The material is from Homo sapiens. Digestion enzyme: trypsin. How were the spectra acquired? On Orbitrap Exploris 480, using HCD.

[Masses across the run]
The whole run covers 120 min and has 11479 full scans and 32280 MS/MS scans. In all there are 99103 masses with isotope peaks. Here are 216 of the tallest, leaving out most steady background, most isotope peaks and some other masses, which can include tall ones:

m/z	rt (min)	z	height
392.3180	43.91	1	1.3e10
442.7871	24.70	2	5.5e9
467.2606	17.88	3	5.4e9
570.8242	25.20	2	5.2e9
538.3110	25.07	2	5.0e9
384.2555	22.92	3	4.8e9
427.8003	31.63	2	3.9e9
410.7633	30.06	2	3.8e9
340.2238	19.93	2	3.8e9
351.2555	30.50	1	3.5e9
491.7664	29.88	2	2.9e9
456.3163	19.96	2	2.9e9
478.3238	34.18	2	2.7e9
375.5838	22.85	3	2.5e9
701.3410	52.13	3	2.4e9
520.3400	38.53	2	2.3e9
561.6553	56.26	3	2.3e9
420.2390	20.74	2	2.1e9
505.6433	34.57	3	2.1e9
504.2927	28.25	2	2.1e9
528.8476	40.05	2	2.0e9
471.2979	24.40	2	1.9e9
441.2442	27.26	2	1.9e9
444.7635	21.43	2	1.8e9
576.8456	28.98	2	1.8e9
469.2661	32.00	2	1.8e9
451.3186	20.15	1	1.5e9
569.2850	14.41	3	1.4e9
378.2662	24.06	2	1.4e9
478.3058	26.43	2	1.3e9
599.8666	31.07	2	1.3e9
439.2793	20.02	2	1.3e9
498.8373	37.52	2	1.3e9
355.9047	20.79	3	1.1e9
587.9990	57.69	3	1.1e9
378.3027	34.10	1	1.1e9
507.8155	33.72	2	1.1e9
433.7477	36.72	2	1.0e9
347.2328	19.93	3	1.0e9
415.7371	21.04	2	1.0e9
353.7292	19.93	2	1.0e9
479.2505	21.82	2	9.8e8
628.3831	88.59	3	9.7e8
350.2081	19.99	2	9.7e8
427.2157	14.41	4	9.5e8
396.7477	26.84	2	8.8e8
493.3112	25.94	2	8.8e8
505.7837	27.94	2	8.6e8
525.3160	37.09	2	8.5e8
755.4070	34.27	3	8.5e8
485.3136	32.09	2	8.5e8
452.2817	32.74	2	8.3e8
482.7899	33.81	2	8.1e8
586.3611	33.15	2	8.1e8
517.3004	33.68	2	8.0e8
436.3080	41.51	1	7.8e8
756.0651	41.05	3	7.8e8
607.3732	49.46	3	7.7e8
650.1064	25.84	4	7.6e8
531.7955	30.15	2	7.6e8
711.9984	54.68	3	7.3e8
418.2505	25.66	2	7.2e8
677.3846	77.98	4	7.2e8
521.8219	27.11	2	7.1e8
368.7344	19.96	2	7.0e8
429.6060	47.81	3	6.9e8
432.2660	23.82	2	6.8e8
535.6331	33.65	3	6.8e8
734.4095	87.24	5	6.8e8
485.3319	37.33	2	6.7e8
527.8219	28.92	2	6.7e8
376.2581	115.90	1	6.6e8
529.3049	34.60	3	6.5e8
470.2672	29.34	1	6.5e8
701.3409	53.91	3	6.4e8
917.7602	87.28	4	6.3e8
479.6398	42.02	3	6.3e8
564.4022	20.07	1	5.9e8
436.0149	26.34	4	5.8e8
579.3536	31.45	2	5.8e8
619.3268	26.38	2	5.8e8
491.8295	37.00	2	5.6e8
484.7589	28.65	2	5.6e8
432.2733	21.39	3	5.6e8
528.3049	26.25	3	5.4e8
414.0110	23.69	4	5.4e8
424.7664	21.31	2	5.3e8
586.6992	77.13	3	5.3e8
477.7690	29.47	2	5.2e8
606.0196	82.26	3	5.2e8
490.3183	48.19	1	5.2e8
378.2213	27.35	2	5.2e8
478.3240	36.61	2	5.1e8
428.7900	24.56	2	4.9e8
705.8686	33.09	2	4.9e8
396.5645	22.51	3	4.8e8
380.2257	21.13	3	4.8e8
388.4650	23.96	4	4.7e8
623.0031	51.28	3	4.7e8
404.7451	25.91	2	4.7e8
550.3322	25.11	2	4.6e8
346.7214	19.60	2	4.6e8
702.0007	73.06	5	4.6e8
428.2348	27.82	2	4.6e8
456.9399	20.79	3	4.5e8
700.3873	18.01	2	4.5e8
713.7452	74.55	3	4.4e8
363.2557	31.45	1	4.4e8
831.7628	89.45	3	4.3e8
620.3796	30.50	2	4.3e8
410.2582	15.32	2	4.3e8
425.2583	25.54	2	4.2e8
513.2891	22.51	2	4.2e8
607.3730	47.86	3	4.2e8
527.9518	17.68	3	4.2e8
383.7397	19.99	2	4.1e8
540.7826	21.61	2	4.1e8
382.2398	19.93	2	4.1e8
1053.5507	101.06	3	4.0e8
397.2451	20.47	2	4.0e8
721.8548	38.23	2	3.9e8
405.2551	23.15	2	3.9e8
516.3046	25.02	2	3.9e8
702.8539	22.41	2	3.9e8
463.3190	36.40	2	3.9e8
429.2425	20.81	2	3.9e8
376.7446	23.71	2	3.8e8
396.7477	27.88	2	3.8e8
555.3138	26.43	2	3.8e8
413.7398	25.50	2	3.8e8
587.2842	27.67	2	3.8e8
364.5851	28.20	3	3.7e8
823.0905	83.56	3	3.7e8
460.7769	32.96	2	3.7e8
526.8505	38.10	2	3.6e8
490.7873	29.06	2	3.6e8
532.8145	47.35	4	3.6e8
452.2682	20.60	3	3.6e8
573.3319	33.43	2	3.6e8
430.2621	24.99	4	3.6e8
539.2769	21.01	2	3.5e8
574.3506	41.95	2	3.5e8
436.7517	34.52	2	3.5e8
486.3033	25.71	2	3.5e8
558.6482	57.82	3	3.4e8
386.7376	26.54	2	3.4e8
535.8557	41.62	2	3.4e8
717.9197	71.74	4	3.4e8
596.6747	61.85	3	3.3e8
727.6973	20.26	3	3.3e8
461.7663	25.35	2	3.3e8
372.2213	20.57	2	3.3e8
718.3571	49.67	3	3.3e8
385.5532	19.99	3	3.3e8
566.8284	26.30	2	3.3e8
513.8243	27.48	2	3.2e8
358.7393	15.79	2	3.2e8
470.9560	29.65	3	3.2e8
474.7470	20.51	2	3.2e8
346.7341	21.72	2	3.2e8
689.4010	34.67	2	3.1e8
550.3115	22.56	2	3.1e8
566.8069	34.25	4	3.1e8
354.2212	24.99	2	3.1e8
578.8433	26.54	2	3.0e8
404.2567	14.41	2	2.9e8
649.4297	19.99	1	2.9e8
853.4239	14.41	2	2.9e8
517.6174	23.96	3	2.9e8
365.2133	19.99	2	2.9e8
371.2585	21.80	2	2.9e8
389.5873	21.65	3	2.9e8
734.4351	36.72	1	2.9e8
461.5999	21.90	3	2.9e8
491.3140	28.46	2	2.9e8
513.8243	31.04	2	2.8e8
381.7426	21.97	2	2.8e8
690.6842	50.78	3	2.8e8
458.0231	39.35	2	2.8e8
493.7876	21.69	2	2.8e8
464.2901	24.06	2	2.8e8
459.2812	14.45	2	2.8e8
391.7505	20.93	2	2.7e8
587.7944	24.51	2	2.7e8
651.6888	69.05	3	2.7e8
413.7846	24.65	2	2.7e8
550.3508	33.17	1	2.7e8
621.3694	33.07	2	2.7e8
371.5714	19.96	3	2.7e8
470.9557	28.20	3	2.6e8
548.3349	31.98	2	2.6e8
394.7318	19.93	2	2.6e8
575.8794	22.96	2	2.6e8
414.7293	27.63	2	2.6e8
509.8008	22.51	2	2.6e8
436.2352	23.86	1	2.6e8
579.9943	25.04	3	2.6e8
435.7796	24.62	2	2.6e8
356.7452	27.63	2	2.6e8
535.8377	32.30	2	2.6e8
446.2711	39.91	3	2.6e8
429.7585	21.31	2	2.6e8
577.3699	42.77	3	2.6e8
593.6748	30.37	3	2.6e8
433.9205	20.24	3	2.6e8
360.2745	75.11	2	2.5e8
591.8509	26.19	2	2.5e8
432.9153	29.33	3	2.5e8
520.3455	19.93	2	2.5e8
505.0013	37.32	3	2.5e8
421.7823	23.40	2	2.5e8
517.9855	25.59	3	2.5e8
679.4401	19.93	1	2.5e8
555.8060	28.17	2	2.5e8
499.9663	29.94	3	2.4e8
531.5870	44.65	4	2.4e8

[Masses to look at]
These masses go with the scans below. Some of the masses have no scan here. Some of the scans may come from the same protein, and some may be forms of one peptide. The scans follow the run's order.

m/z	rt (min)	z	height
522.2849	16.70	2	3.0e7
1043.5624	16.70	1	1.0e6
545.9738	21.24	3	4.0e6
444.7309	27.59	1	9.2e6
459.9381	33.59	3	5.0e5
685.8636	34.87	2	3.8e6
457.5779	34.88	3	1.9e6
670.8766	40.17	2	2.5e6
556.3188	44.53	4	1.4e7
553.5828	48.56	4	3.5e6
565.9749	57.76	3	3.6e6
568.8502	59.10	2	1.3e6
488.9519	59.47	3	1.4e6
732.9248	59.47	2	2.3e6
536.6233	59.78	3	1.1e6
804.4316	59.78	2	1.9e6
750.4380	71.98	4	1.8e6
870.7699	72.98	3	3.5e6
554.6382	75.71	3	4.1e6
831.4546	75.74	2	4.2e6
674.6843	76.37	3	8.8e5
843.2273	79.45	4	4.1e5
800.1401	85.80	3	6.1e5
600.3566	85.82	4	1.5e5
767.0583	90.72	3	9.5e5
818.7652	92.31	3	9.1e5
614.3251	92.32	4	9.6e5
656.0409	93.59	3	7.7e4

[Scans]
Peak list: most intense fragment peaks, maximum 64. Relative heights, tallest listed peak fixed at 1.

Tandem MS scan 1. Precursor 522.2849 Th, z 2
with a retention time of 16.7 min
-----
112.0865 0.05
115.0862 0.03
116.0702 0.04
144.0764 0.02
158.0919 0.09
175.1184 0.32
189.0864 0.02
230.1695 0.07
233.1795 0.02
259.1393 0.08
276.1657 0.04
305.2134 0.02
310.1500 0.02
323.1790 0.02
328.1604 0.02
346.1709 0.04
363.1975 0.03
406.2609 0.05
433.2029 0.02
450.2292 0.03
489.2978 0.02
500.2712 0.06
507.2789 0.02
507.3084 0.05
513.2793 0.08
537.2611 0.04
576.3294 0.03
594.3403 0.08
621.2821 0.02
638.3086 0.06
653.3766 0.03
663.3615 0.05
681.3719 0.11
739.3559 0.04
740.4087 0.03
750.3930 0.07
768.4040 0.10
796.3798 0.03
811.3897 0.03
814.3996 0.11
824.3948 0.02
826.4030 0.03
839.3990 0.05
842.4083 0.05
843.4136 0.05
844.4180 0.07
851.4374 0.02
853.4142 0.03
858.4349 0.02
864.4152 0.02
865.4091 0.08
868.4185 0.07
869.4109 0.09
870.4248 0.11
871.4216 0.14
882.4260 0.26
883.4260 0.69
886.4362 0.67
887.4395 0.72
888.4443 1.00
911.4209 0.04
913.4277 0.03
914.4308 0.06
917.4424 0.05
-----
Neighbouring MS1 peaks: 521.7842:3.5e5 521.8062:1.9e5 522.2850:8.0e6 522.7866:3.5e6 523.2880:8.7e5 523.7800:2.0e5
Peak assignments:
y(1) 175.12
y(2) 276.17
y(3) 363.20
y(4) 450.23
y(5) 537.26
y(6) 638.31
b(1) 406.26
b(2) 507.31
b(3) 594.34
b(4) 681.37
b(5) 768.40
y(1)-NH3 158.09
y(2)-NH3 259.14
y(3)-NH3 346.17
y(4)-NH3 433.20
y(6)-NH3 621.28
b(2)-H2O 489.30
b(3)-H2O 576.33
b(4)-H2O 663.36
b(5)-H2O 750.39
b(6)-H2O 851.44
a(4) 653.38
a(5) 740.41
p-H2O++ 513.28
immonium R-NH3 112.09
cleaved tag 305.21
Peptide: [+304.2071]-TTSSSTR
Confidence: near certain

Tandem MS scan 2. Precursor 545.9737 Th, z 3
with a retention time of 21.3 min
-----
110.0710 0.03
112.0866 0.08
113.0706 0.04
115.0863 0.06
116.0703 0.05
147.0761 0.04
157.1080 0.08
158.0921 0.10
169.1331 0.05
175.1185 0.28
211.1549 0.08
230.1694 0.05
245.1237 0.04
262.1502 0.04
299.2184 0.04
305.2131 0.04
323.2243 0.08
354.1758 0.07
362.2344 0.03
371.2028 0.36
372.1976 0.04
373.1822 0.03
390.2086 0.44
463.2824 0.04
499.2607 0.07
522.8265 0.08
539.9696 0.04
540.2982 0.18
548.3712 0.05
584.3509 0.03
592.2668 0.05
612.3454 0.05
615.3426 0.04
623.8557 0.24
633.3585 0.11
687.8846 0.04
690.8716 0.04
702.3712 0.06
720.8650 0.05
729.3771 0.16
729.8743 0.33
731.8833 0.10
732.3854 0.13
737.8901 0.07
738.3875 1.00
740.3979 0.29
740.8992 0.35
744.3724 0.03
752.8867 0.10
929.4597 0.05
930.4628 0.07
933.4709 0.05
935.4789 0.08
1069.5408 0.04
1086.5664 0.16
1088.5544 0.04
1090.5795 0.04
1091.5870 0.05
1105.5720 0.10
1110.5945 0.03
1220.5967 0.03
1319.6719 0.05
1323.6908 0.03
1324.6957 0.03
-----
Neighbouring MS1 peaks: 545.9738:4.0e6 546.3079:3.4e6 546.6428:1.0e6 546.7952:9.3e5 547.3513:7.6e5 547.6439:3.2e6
Peak assignments:
y(1) 175.12
y(2) 262.15
y(3) 390.21
y(5) 592.27
y(8)++ 633.36
y(9)++ 690.87
b(3) 371.20
b(4) 499.26
b(5) 612.35
b(6)++ 522.83
b(8)++ 623.86
b(9)++ 687.88
y(1)-H2O 157.11
y(1)-NH3 158.09
y(2)-NH3 245.12
y(3)-H2O 372.20
y(3)-NH3 373.18
b(3)-NH3 354.18
b(8)-NH3++ 615.34
a(5) 584.35
p-H2O+++ 539.97
p-NH3+++ 540.30
immonium R-NH3 112.09
cleaved tag 305.21
Peptide: RVDQLK[+304.2071]SDQSR
Confidence: near certain

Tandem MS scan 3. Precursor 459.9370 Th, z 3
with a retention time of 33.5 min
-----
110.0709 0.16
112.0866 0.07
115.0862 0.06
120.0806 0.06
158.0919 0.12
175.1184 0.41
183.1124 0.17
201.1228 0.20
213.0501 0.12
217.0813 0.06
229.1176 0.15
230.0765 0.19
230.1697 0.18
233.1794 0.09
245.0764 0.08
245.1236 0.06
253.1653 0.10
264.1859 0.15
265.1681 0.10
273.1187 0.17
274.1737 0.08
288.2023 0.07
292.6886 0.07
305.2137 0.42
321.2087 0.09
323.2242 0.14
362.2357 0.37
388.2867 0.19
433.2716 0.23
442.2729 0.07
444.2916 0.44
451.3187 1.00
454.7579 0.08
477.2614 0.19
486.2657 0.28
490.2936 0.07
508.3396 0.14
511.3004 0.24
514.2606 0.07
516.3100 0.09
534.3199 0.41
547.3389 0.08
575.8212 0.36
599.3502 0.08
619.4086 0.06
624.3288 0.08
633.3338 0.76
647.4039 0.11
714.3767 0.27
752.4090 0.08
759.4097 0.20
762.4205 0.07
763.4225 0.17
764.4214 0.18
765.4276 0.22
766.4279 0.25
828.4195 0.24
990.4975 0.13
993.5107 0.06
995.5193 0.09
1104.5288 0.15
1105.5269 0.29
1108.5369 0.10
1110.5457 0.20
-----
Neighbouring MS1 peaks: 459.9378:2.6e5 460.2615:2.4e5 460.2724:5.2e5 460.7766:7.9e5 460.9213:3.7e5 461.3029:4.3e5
Peak assignments:
y(1) 451.32
y(6)++ 511.30
b(4) 486.27
b(5) 599.35
b(6) 714.38
b(7) 828.42
y(3)-NH3 647.40
b(2)-NH3 253.17
immonium R-NH3 112.09
cleaved tag 305.21
Peptide: LRSEIDNVK[+304.2071]
Confidence: near certain

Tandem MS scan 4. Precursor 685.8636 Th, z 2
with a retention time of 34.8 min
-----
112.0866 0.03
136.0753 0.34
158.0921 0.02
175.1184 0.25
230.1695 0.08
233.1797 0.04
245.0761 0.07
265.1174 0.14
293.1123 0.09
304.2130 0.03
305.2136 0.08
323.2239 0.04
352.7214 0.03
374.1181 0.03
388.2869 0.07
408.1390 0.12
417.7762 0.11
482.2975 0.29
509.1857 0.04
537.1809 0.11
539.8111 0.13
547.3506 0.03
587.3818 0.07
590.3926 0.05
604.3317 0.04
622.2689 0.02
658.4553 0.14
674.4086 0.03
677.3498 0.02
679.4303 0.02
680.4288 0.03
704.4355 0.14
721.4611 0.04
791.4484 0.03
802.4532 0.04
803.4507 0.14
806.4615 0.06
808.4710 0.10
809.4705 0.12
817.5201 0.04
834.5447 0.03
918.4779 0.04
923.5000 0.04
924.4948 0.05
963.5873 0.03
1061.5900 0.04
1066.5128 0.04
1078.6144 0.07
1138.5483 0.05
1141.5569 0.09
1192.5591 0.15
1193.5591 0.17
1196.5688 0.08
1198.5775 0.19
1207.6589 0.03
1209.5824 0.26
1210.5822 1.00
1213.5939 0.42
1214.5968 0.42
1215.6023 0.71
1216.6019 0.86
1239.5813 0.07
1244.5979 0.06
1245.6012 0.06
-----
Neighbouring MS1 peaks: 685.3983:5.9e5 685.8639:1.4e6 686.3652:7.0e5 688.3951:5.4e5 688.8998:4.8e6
Peak assignments:
y(1) 175.12
y(3) 721.46
y(4) 834.54
y(4)++ 417.78
y(5) 963.59
y(5)++ 482.30
y(6) 1078.61
y(6)++ 539.81
y(7) 1207.66
y(7)++ 604.33
b(2) 293.11
b(3) 408.14
b(4) 537.18
y(1)-NH3 158.09
y(2)-NH3 590.39
y(3)-NH3 704.44
y(4)-NH3 817.52
y(6)-NH3 1061.59
a(2) 265.12
a(4) 509.19
p-NH3++ 677.35
int. EDE 374.12
immonium R-NH3 112.09
immonium Y 136.08
cleaved tag 305.21
Peptide: YEDEINK[+304.2071]R
Confidence: near certain

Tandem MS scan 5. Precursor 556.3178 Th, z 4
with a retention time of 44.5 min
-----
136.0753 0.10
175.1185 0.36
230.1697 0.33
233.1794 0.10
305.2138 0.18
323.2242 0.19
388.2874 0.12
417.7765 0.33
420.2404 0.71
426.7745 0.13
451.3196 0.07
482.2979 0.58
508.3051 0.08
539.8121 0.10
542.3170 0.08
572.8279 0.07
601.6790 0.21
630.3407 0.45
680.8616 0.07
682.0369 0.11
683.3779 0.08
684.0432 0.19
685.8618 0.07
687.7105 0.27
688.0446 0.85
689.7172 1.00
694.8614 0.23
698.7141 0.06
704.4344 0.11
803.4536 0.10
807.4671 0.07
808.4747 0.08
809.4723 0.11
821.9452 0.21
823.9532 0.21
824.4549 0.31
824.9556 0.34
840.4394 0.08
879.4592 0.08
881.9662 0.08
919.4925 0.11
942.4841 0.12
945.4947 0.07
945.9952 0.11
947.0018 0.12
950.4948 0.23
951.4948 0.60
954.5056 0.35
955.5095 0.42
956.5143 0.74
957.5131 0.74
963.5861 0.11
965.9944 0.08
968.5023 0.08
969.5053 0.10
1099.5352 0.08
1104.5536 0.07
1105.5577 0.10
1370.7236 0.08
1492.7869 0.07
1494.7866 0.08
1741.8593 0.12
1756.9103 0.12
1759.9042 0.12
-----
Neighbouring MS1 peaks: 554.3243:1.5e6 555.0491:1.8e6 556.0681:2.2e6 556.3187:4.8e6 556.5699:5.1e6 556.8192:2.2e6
Against scan 4, the neutral mass is about 851.53 Da heavier. Recurring here: scan 4's y(1), y(4)++, y(5), y(5)++ and y(6)++.
Peak assignments:
y(1) 175.12
y(4)++ 417.78
y(5) 963.59
y(5)++ 482.30
y(6)++ 539.81
y(8) 1370.72
y(8)++ 685.86
y(9)+++ 601.68
b(1) 420.24
b(2)++ 426.77
b(3)++ 508.31
b(4)++ 572.83
b(5)++ 630.34
b(6)++ 694.86
y(3)-NH3 704.43
int. K[+304.2071]YED 840.44
immonium Y 136.08
cleaved tag 305.21
Peptide: [+304.2071]-N[+0.9840]K[+304.2071]YEDEINK[+304.2071]R
Confidence: near certain

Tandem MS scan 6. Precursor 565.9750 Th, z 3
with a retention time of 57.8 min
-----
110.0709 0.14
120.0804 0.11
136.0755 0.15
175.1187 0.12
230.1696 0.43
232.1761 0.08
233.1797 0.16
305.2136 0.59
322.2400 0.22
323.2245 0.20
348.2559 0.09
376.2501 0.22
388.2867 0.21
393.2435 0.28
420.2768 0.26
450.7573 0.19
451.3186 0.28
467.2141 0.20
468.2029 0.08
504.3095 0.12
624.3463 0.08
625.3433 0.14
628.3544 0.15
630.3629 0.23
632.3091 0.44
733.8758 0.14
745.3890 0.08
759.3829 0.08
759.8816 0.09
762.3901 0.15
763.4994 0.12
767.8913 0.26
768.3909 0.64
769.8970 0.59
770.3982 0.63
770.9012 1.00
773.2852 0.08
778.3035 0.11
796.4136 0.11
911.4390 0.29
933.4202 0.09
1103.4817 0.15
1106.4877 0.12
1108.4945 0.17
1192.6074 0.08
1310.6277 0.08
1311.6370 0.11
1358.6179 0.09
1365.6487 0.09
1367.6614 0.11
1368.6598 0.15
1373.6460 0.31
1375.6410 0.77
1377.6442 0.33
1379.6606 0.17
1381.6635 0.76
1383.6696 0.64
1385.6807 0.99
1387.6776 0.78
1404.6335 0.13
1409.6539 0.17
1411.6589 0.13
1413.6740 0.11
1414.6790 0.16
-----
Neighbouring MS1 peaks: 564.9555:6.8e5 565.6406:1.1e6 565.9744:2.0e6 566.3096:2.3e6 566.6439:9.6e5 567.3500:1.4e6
Peak assignments:
y(1) 451.32
y(4) 763.50
y(5)++ 450.76
y(7) 1192.61
b(1) 376.25
b(2) 504.31
b(4) 796.41
b(5) 933.42
a(1) 348.26
immonium Y 136.08
cleaved tag 305.21
Peptide: [+304.2071]-AQYEDIAQK[+304.2071] plus a sodium ion in place of a proton (+21.982 Da), site not determined
Confidence: toss-up

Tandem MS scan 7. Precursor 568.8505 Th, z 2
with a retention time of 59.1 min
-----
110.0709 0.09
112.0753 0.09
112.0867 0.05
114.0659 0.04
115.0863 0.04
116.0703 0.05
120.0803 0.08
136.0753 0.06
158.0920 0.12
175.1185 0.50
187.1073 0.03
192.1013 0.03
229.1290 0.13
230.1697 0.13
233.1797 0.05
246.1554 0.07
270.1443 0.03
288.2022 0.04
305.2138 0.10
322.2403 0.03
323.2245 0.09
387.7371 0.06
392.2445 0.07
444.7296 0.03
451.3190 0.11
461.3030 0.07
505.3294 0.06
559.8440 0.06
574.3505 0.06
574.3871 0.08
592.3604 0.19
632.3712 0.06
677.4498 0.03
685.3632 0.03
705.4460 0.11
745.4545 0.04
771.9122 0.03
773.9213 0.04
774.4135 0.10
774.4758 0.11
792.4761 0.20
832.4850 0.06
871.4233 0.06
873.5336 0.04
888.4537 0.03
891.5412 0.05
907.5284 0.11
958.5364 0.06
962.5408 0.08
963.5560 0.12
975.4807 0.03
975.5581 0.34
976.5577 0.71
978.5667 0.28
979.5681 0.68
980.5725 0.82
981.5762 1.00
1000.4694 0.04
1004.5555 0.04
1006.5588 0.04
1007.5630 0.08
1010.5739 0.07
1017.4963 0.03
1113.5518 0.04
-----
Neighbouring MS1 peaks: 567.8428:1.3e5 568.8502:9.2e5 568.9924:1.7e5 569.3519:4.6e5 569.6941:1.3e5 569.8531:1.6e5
Peak assignments:
y(1) 175.12
y(2) 246.16
y(6) 632.37
y(7) 745.45
b(1) 392.24
b(2) 505.33
b(3) 592.36
b(4) 705.45
b(5) 792.48
b(6) 891.54
y(1)-NH3 158.09
y(2)-NH3 229.13
b(3)-H2O 574.35
b(6)-H2O 873.53
a(4) 677.45
p-H2O++ 559.84
immonium R-NH3 112.09
cleaved tag 305.21
Peptide: [+304.2071]-SISISVAR
Confidence: near certain

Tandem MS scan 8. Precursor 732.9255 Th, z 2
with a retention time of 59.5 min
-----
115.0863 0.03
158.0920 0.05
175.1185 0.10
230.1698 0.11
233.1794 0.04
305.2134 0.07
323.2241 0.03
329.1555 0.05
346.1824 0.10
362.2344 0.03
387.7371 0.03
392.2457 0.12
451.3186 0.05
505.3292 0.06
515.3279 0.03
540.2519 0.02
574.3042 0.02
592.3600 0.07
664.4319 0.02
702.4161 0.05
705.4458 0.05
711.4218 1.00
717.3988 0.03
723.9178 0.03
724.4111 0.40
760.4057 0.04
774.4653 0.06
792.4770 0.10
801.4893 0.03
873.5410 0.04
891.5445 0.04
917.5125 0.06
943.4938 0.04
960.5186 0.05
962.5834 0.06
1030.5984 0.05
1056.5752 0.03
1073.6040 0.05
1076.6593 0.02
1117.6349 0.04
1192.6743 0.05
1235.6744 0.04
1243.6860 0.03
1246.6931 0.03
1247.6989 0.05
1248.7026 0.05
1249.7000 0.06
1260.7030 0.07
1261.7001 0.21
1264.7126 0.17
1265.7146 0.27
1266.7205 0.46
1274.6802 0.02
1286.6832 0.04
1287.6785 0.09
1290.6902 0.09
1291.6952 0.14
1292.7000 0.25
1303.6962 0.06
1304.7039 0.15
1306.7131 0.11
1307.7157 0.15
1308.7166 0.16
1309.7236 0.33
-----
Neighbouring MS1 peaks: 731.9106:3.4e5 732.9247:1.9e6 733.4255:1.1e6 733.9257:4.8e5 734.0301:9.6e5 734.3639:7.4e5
Compared with scan 7, this peptide measures about 328.15 Da heavier. Recurring here: scan 7's b(1), b(2), b(3), b(4), b(5), b(6) and y(1). Moved by the same mass: that scan's y(2) to 574.30 (y(6) here), y(6) to 960.52 (y(10) here), y(7) to 1073.60 (y(11) here).
Peak assignments:
y(1) 175.12
y(4) 346.18
y(6) 574.30
y(8) 760.41
y(10) 960.52
y(11) 1073.60
b(1) 392.25
b(2) 505.33
b(3) 592.36
b(4) 705.45
b(5) 792.48
b(6) 891.54
b(7) 962.58
y(1)-NH3 158.09
y(4)-NH3 329.16
y(10)-NH3 943.49
y(11)-NH3 1056.58
b(5)-H2O 774.47
b(6)-H2O 873.54
p-H2O++ 723.92
p-NH3++ 724.41
cleaved tag 305.21
Peptide: [+304.2071]-SISISVAR[+0.9840]GGGR
Confidence: very likely

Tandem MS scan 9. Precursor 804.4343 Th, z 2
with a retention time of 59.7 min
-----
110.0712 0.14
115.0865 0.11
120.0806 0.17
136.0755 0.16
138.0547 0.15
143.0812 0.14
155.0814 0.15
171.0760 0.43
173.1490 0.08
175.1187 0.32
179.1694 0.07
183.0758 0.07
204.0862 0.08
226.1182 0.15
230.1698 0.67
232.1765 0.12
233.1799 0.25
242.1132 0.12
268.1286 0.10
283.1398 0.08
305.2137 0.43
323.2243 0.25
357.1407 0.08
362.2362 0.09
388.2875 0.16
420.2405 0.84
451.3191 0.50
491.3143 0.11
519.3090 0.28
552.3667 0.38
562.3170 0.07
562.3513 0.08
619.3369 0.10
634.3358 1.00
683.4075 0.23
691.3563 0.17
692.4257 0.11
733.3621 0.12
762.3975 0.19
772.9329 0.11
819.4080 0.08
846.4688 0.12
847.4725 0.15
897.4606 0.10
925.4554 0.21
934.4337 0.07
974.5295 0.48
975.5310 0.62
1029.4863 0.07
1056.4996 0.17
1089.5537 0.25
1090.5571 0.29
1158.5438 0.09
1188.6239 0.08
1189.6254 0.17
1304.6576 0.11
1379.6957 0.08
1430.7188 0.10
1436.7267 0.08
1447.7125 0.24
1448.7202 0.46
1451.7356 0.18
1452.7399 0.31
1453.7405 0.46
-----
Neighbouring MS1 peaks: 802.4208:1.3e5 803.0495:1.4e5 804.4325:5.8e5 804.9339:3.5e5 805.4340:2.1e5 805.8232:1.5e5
Peak assignments:
y(1) 451.32
y(2) 552.37
y(3) 683.41
y(4) 846.47
y(6) 974.53
y(7) 1089.55
y(8) 1188.62
b(1) 420.24
b(2) 519.31
b(3) 634.34
b(4) 691.36
b(5) 762.40
b(6) 925.46
b(7) 1056.50
a(2) 491.31
a(6) 897.46
immonium Y 136.08
cleaved tag 305.21
y(7) isotope 1090.56
Peptide: [+304.2071]-DVDGAYMTK[+304.2071]
Confidence: near certain

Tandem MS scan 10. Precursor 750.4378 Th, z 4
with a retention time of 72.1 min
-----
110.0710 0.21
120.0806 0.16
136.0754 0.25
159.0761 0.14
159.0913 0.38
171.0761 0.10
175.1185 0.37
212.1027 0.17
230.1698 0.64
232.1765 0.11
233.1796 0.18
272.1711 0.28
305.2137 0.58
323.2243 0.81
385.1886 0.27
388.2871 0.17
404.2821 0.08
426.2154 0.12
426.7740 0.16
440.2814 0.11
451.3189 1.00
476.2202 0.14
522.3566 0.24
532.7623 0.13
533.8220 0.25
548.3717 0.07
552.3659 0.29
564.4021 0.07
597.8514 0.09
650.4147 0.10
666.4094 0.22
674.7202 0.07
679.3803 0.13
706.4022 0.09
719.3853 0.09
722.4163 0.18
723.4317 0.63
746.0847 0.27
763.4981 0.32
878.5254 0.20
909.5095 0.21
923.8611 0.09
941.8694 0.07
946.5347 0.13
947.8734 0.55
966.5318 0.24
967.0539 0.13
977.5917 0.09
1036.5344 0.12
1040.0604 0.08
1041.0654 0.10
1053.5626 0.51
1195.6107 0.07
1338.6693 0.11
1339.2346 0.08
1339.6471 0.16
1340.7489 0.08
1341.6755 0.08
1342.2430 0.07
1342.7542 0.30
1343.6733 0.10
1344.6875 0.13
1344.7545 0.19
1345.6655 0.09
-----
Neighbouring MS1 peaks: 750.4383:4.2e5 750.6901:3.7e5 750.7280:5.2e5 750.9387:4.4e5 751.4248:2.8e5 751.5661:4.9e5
Peak assignments:
y(1) 451.32
y(2) 522.36
y(3) 650.41
y(4) 763.50
y(5) 878.53
y(6) 977.59
y(12)++ 967.05
b(2)++ 426.77
b(4)++ 533.82
b(6)++ 597.85
b(7)++ 679.38
b(10)+++ 674.72
b(12)+++ 746.08
immonium Y 136.08
cleaved tag 305.21
Peptide: [+304.2071]-K[+304.2071]DVDGAYMTK[+304.2071]VDLQAK[+304.2071]
Confidence: near certain

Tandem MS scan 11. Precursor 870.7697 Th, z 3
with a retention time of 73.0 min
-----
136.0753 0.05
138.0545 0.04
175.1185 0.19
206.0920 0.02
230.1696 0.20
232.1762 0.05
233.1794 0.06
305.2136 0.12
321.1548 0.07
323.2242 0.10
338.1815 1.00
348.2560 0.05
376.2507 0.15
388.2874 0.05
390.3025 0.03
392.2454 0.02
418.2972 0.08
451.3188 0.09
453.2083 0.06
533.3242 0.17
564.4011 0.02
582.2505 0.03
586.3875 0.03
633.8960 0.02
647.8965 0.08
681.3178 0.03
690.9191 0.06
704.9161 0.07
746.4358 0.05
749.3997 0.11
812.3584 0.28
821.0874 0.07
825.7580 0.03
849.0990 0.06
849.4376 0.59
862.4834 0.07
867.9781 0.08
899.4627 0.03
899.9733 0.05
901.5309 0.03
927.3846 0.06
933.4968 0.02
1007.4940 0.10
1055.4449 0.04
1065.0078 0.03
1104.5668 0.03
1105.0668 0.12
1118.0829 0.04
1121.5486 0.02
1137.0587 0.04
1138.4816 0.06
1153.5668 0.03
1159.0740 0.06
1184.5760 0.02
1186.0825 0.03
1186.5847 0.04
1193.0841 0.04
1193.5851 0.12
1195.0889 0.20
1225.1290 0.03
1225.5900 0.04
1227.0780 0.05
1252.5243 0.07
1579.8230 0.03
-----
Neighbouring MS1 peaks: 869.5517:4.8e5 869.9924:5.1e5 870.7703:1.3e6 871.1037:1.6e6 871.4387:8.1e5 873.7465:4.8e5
Peak assignments:
y(1) 175.12
y(2) 338.18
y(3) 453.21
y(4) 582.25
y(5) 681.32
y(6) 812.36
y(7) 927.38
y(8) 1055.44
b(1) 418.30
b(2) 533.32
b(4) 749.40
b(5) 862.48
b(6)++ 647.90
b(7)++ 704.92
b(10)++ 899.97
b(14)++ 1137.06
y(2)-NH3 321.15
y(9)-CH4SO 1138.48
y(10)-CH4SO 1252.52
a(1) 390.30
p-CH4SO+++ 849.44
immonium Y 136.08
cleaved tag 305.21
Peptide: [+304.2071]-LDSELK[+304.2071]NM[+15.9949]QDMVEDYR
Confidence: near certain

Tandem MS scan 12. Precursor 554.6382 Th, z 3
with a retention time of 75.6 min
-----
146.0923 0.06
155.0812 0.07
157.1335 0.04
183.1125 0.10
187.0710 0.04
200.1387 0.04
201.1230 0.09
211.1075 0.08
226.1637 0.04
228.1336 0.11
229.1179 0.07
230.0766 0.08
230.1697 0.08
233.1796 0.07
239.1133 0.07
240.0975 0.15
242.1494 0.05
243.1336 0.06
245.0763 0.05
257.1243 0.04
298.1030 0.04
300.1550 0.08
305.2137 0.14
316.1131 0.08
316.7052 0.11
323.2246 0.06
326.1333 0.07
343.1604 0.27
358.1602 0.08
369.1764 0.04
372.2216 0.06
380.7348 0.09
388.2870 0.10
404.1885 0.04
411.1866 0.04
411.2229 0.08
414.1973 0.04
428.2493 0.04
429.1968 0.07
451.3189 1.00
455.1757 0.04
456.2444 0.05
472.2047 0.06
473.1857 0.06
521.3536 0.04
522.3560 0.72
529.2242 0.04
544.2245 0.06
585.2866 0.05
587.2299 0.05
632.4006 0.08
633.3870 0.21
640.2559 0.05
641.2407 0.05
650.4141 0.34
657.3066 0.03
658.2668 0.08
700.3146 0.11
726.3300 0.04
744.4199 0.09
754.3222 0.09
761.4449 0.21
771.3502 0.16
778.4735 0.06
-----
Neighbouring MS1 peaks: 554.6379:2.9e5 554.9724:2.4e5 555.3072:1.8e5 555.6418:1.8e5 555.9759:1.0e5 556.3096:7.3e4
Peak assignments:
y(1) 451.32
y(1)++ 226.16
y(2) 522.36
y(3) 650.41
y(4) 778.47
b(2) 228.13
b(3) 343.16
b(4) 456.24
b(5) 585.29
b(6) 700.31
b(7) 771.35
y(3)-H2O 632.40
y(3)-NH3 633.39
y(4)-NH3 761.44
b(2)-NH3 211.11
b(3)-NH3 326.13
b(7)-NH3 754.32
a(2) 200.14
a(4) 428.25
int. DA 187.07
int. DL-CO 201.12
int. DL 229.12
int. ND 230.08
int. LQ 242.15
int. LE 243.13
int. ED 245.08
int. QQ 257.12
int. EDA-H2O 298.10
int. DAL 300.16
int. EDA 316.11
int. DLE 358.16
int. LEDA 429.20
int. NDLE 472.20
int. DLED 473.19
cleaved tag 305.21
Peptide: LNDLEDALQQAK[+304.2071]
Confidence: near certain

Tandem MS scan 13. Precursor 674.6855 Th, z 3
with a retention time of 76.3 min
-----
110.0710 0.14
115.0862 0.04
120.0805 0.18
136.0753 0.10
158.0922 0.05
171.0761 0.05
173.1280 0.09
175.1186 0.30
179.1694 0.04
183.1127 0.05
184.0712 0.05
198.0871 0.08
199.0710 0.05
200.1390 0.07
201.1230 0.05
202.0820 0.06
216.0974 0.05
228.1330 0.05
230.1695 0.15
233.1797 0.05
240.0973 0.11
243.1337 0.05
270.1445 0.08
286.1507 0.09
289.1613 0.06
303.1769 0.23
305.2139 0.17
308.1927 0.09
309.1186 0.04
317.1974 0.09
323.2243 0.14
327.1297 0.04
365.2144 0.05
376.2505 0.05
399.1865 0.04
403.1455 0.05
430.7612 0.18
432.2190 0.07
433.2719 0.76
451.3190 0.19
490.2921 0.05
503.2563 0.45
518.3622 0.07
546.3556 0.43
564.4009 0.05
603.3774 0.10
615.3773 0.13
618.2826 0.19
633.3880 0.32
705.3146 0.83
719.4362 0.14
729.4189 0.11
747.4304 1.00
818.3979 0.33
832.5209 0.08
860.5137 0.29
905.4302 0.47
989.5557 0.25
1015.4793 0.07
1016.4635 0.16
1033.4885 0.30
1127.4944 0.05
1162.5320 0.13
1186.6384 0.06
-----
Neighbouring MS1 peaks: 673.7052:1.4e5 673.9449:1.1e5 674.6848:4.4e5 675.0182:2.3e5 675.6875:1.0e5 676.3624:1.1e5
Peak assignments:
y(1) 175.12
y(2) 303.18
y(3) 432.22
y(4) 503.26
y(5) 618.28
y(6) 705.31
y(7) 818.40
y(8) 905.43
y(9) 1033.49
y(10) 1162.53
b(1) 433.27
b(2) 546.36
b(3) 633.39
b(4) 747.43
b(5) 860.51
b(6) 989.56
y(1)-NH3 158.09
y(2)-NH3 286.15
y(9)-H2O 1015.48
y(9)-NH3 1016.46
b(3)-H2O 615.38
b(4)-H2O 729.42
b(8)-H2O 1186.64
a(2) 518.36
a(4) 719.44
a(5) 832.52
int. IS-CO 173.13
int. IS-H2O 183.11
int. SN-H2O 184.07
int. QS-H2O 198.09
int. NL-CO 200.14
int. IS 201.12
int. SN 202.08
int. QS 216.10
int. NL 228.13
int. LQ[+0.9840] 243.13
int. SDAE 403.15
cleaved tag 305.21
Peptide: [+304.2071]-QISNLQ[+0.9840]QSISDAEQR
Confidence: near certain

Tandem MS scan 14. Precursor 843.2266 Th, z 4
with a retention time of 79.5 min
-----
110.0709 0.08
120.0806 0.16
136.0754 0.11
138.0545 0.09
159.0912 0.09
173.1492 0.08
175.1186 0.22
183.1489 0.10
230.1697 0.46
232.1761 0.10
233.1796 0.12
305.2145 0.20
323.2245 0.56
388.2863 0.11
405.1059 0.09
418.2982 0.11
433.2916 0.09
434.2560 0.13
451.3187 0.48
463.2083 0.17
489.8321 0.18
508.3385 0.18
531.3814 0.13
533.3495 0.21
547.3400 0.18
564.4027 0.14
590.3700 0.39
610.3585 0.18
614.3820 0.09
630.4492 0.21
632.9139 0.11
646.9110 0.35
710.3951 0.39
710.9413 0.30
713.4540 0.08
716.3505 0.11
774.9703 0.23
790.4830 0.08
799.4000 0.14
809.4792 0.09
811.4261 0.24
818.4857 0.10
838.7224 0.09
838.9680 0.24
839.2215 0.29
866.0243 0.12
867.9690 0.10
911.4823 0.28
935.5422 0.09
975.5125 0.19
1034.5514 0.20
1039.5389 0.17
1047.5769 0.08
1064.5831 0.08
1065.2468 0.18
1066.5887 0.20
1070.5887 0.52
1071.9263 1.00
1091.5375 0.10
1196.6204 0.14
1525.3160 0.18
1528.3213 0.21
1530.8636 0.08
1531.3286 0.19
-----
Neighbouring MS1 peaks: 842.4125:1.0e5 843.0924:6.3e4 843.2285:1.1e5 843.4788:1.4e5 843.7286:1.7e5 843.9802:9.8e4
Peak assignments:
y(1) 451.32
y(2) 564.40
y(6) 935.54
y(8)++ 610.36
y(10)++ 710.40
y(12)++ 811.43
y(13)++ 867.97
y(14)++ 911.48
y(15)++ 975.51
y(16)++ 1039.54
y(19)++ 1196.62
b(2)++ 433.29
b(3)++ 489.83
b(4)++ 533.35
b(5)++ 590.37
b(6)++ 646.91
b(7)++ 710.94
b(8)++ 774.97
b(9)++ 818.49
b(9)-H2O++ 809.48
b(10)-H2O++ 866.02
p-H2O++++ 838.72
p-NH3++++ 838.97
cleaved tag 305.21
p-NH3++++ isotope 839.22
Peptide: [+304.2071]-K[+304.2071]QISNLQQSISDAEQRGENALK[+304.2071]
Confidence: near certain

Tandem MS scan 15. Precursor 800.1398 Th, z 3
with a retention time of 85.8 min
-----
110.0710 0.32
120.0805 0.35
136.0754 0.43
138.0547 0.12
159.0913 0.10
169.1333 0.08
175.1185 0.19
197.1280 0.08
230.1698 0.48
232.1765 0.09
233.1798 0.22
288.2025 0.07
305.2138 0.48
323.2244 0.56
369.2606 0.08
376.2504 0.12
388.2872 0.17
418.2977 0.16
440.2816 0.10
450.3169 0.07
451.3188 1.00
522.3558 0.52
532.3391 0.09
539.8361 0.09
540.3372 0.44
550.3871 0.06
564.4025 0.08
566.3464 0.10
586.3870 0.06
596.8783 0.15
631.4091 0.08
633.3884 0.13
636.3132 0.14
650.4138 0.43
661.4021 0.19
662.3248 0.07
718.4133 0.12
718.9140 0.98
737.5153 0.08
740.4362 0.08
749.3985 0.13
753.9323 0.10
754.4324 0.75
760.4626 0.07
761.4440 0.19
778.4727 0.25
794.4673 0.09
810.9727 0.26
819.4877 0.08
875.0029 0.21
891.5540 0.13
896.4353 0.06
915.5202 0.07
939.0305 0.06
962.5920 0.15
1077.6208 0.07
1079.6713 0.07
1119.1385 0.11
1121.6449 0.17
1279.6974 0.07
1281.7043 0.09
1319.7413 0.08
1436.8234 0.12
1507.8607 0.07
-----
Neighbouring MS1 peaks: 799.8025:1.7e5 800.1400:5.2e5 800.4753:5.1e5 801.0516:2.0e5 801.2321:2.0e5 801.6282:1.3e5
Compared with scan 12, this peptide measures about 736.50 Da heavier. The peaks in common include that scan's y(1), y(2), y(3) and y(4). Moved by the same mass: that scan's b(3) to 1079.67 (b(4) here), b(6) to 1436.82 (b(7) here), b(7) to 1507.86 (b(8) here).
Peak assignments:
y(1) 451.32
y(2) 522.36
y(3) 650.41
y(4) 778.47
y(5) 891.55
y(6) 962.59
y(7) 1077.62
y(9) 1319.74
b(1) 737.52
b(1)++ 369.26
b(4) 1079.67
b(4)++ 540.34
b(5)++ 596.88
b(6)++ 661.40
b(7) 1436.82
b(7)++ 718.91
b(8) 1507.86
b(8)++ 754.43
b(9)++ 810.97
b(10)++ 875.00
b(11)++ 939.03
y(3)-NH3 633.39
y(4)-H2O 760.46
y(4)-NH3 761.44
p-NH3+++ 794.47
cleaved tag 305.21
Peptide: [+304.2071]-K[+304.2071]LNDLEDALQQAK[+304.2071]
Confidence: near certain

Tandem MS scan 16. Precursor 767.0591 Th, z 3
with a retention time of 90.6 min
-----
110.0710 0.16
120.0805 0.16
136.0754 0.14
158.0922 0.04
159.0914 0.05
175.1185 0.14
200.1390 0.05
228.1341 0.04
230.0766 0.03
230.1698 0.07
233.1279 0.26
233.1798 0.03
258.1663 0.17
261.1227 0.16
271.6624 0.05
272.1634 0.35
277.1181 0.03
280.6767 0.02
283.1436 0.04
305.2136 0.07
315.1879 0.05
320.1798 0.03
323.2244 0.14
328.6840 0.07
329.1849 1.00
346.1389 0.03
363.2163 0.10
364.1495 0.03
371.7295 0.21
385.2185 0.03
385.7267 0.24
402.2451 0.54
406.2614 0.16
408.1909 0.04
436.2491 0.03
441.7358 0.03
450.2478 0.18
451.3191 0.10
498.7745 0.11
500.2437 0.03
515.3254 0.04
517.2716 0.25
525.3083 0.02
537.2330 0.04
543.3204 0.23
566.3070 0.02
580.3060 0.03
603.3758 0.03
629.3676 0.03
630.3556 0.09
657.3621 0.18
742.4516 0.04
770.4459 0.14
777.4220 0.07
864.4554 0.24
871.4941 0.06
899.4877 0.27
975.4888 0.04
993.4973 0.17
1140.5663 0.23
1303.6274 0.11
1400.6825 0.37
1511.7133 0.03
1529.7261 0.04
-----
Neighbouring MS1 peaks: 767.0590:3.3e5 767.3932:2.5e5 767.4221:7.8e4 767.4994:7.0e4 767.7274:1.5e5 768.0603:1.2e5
Peak assignments:
y(1) 175.12
y(3) 402.25
y(4) 517.27
y(5) 630.36
y(6) 777.42
y(7) 864.46
y(8) 993.50
y(9) 1140.57
y(10) 1303.63
y(11) 1400.68
y(12) 1529.73
b(1) 406.26
b(2) 543.32
b(2)++ 272.16
b(3) 657.36
b(3)++ 329.18
b(4) 770.45
b(4)++ 385.73
b(5) 899.49
b(5)++ 450.25
b(6)++ 498.77
b(7)++ 580.31
y(1)-NH3 158.09
y(3)-NH3 385.22
y(4)-NH3 500.24
y(8)-H2O 975.49
y(12)-H2O 1511.71
b(2)-H2O 525.31
b(3)-H2O++ 320.18
b(5)-NH3++ 441.74
a(2) 515.33
a(3) 629.37
a(4) 742.45
a(5) 871.49
int. NL-CO 200.14
int. NL 228.13
int. N[+0.9840]N 230.08
int. PY-CO 233.13
int. PY 261.12
int. FE 277.12
int. FES-H2O 346.14
int. FES 364.15
int. PYF 408.19
int. EPYF 537.23
immonium H 110.07
immonium F 120.08
immonium Y 136.08
cleaved tag 305.21
Peptide: [+304.2071]-THNLEPYFESFIN[+0.9840]NLR
Confidence: near certain

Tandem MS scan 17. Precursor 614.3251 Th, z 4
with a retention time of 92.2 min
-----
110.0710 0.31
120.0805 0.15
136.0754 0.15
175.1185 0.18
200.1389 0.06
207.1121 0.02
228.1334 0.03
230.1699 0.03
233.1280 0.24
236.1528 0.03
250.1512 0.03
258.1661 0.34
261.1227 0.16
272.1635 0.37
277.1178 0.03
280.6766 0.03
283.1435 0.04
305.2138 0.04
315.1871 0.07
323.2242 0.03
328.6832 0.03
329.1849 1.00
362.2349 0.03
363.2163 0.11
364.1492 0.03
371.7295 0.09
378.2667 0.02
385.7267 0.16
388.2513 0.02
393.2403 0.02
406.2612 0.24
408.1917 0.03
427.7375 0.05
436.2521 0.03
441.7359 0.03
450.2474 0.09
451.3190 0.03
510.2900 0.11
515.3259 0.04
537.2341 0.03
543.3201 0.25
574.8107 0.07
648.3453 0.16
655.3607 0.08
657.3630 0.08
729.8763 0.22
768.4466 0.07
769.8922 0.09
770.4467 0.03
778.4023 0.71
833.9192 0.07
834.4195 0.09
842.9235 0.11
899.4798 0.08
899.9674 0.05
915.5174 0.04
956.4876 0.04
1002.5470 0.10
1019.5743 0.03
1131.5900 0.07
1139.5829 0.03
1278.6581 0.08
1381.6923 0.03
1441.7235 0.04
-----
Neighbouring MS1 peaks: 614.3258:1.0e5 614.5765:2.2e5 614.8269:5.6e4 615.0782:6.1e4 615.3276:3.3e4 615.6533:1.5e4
Relative to scan 16, the neutral mass is about 155.12 Da heavier. Recurring here: scan 16's b(2), b(2)++, b(3), b(3)++, b(4), b(4)++, b(5)++ and y(1). Shifted by that mass: that scan's y(7) to 1019.57 (y(8) here).
Peak assignments:
y(1) 175.12
y(6)++ 393.24
y(8) 1019.57
y(8)++ 510.29
y(9)++ 574.81
y(10)++ 648.35
y(11)++ 729.88
y(12)++ 778.40
y(13)++ 842.92
y(15)++ 956.49
b(1) 406.26
b(2) 543.32
b(2)++ 272.16
b(3) 657.36
b(3)++ 329.18
b(4) 770.45
b(4)++ 385.73
b(5)++ 450.25
y(5)-NH3 655.36
y(6)-NH3 768.45
y(7)-NH3 915.52
y(8)-NH3 1002.55
y(9)-NH3 1131.59
y(10)-NH3 1278.66
y(11)-NH3 1441.72
y(12)-NH3++ 769.89
y(13)-H2O++ 833.92
b(5)-NH3++ 441.74
a(1) 378.27
a(2) 515.33
int. NL-CO 200.14
int. NL 228.13
int. PY-CO 233.13
int. PY 261.12
int. FE 277.12
int. FES 364.15
int. PYF 408.19
int. EPYF 537.23
immonium H 110.07
immonium F 120.08
immonium Y 136.08
cleaved tag 305.21
y(13)-H2O++ isotope 834.42
Peptide: [+304.2071]-THNLEPYFESFINNLRR
Confidence: near certain

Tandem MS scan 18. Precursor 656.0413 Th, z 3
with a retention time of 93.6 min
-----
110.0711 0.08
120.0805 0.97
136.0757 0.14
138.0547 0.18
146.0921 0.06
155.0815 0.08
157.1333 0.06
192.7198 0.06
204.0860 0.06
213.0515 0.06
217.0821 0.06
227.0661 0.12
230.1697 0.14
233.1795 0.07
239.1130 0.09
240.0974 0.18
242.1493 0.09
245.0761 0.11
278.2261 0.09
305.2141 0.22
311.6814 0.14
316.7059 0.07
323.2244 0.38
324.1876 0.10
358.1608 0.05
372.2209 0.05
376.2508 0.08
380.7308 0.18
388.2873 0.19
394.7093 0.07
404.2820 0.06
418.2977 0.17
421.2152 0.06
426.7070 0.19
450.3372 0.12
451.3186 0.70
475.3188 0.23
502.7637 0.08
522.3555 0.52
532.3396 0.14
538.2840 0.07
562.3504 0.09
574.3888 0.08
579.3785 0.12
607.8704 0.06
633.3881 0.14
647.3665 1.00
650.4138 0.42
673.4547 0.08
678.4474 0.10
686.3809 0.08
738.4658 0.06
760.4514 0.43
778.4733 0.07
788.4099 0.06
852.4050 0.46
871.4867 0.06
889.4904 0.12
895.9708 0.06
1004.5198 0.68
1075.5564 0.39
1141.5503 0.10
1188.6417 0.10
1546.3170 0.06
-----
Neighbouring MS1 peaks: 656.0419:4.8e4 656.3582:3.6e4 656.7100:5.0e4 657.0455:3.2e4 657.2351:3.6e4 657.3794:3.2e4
Compared with scan 12, this peptide measures about 304.21 Da heavier. Shared peaks include that scan's y(1), y(2), y(3) and y(4). Moved by the same mass: that scan's b(2) to 532.34, b(3) to 647.37, b(4) to 760.45, b(5) to 889.49, b(6) to 1004.52.
Peak assignments:
y(1) 451.32
y(2) 522.36
y(3) 650.41
y(4) 778.47
b(1) 418.30
b(2) 532.34
b(3) 647.37
b(4) 760.45
b(5) 889.49
b(6) 1004.52
b(7) 1075.56
b(8) 1188.64
y(3)-NH3 633.39
b(5)-H2O 871.49
int. ED-CO 217.08
int. ED-H2O 227.07
int. LQ 242.15
int. ED 245.08
int. DLE 358.16
cleaved tag 305.21
Peptide: [+304.2071]-LNDLEDALQQAK[+304.2071]
Confidence: near certain

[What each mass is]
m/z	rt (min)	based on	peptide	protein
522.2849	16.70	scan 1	[+304.2071]-TTSSSTR	KRT1 (or a close relative), a contaminant
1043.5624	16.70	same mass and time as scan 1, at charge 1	[+304.2071]-TTSSSTR	KRT1 (or a close relative), a contaminant
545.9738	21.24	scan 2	RVDQLK[+304.2071]SDQSR	KRT1 (or a close relative), a contaminant
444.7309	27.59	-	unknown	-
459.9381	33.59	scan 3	LRSEIDNVK[+304.2071]	KRT1 (or a close relative), a contaminant
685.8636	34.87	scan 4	YEDEINK[+304.2071]R	KRT1 (or a close relative), a contaminant
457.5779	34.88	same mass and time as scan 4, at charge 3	YEDEINK[+304.2071]R	KRT1 (or a close relative), a contaminant
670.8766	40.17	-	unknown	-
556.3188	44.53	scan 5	[+304.2071]-N[+0.9840]K[+304.2071]YEDEINK[+304.2071]R	KRT1 (or a close relative), a contaminant
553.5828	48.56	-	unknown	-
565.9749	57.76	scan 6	[+304.2071]-AQYEDIAQK[+304.2071] with a sodium ion in place of a proton (+21.982 Da); the site is not settled (only a guess)	KRT1 (or a close relative), a contaminant, if the peptide is right
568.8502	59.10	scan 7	[+304.2071]-SISISVAR	KRT1 (or a close relative), a contaminant
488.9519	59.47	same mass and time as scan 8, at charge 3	[+304.2071]-SISISVAR[+0.9840]GGGR	KRT1 (or a close relative), a contaminant
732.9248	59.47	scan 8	[+304.2071]-SISISVAR[+0.9840]GGGR	KRT1 (or a close relative), a contaminant
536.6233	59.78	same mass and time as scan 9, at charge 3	[+304.2071]-DVDGAYMTK[+304.2071]	KRT1 (or a close relative), a contaminant
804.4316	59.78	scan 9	[+304.2071]-DVDGAYMTK[+304.2071]	KRT1 (or a close relative), a contaminant
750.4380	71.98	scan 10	[+304.2071]-K[+304.2071]DVDGAYMTK[+304.2071]VDLQAK[+304.2071]	KRT1 (or a close relative), a contaminant
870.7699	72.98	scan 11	[+304.2071]-LDSELK[+304.2071]NM[+15.9949]QDMVEDYR	KRT1 (or a close relative), a contaminant
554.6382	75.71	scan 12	LNDLEDALQQAK[+304.2071]	KRT1 (or a close relative), a contaminant
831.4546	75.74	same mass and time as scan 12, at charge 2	LNDLEDALQQAK[+304.2071]	KRT1 (or a close relative), a contaminant
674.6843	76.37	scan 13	[+304.2071]-QISNLQ[+0.9840]QSISDAEQR	KRT1 (or a close relative), a contaminant
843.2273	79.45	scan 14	[+304.2071]-K[+304.2071]QISNLQQSISDAEQRGENALK[+304.2071]	KRT1 (or a close relative), a contaminant
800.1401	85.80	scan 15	[+304.2071]-K[+304.2071]LNDLEDALQQAK[+304.2071]	KRT1 (or a close relative), a contaminant
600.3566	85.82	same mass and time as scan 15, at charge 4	[+304.2071]-K[+304.2071]LNDLEDALQQAK[+304.2071]	KRT1 (or a close relative), a contaminant
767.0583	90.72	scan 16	[+304.2071]-THNLEPYFESFIN[+0.9840]NLR	KRT1 (or a close relative), a contaminant
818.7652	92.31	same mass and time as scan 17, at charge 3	[+304.2071]-THNLEPYFESFINNLRR	KRT1 (or a close relative), a contaminant
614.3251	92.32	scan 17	[+304.2071]-THNLEPYFESFINNLRR	KRT1 (or a close relative), a contaminant
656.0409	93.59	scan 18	[+304.2071]-LNDLEDALQQAK[+304.2071]	KRT1 (or a close relative), a contaminant

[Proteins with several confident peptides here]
- Scans 1, 2, 3, 4, 5, 7, 8, 9, 10, 11, 12, 13, 14, 15, 16, 17 and 18: 16 peptides of Keratin, type II cytoskeletal 1 (KRT1, P04264), a common contaminant. These scans cover residues 31-37, 75-86, 224-277, 289-304, 408-438 and 443-455 of its 644 residues. 3 of the peptides could also come from a close relative. Scan 6 may belong here too.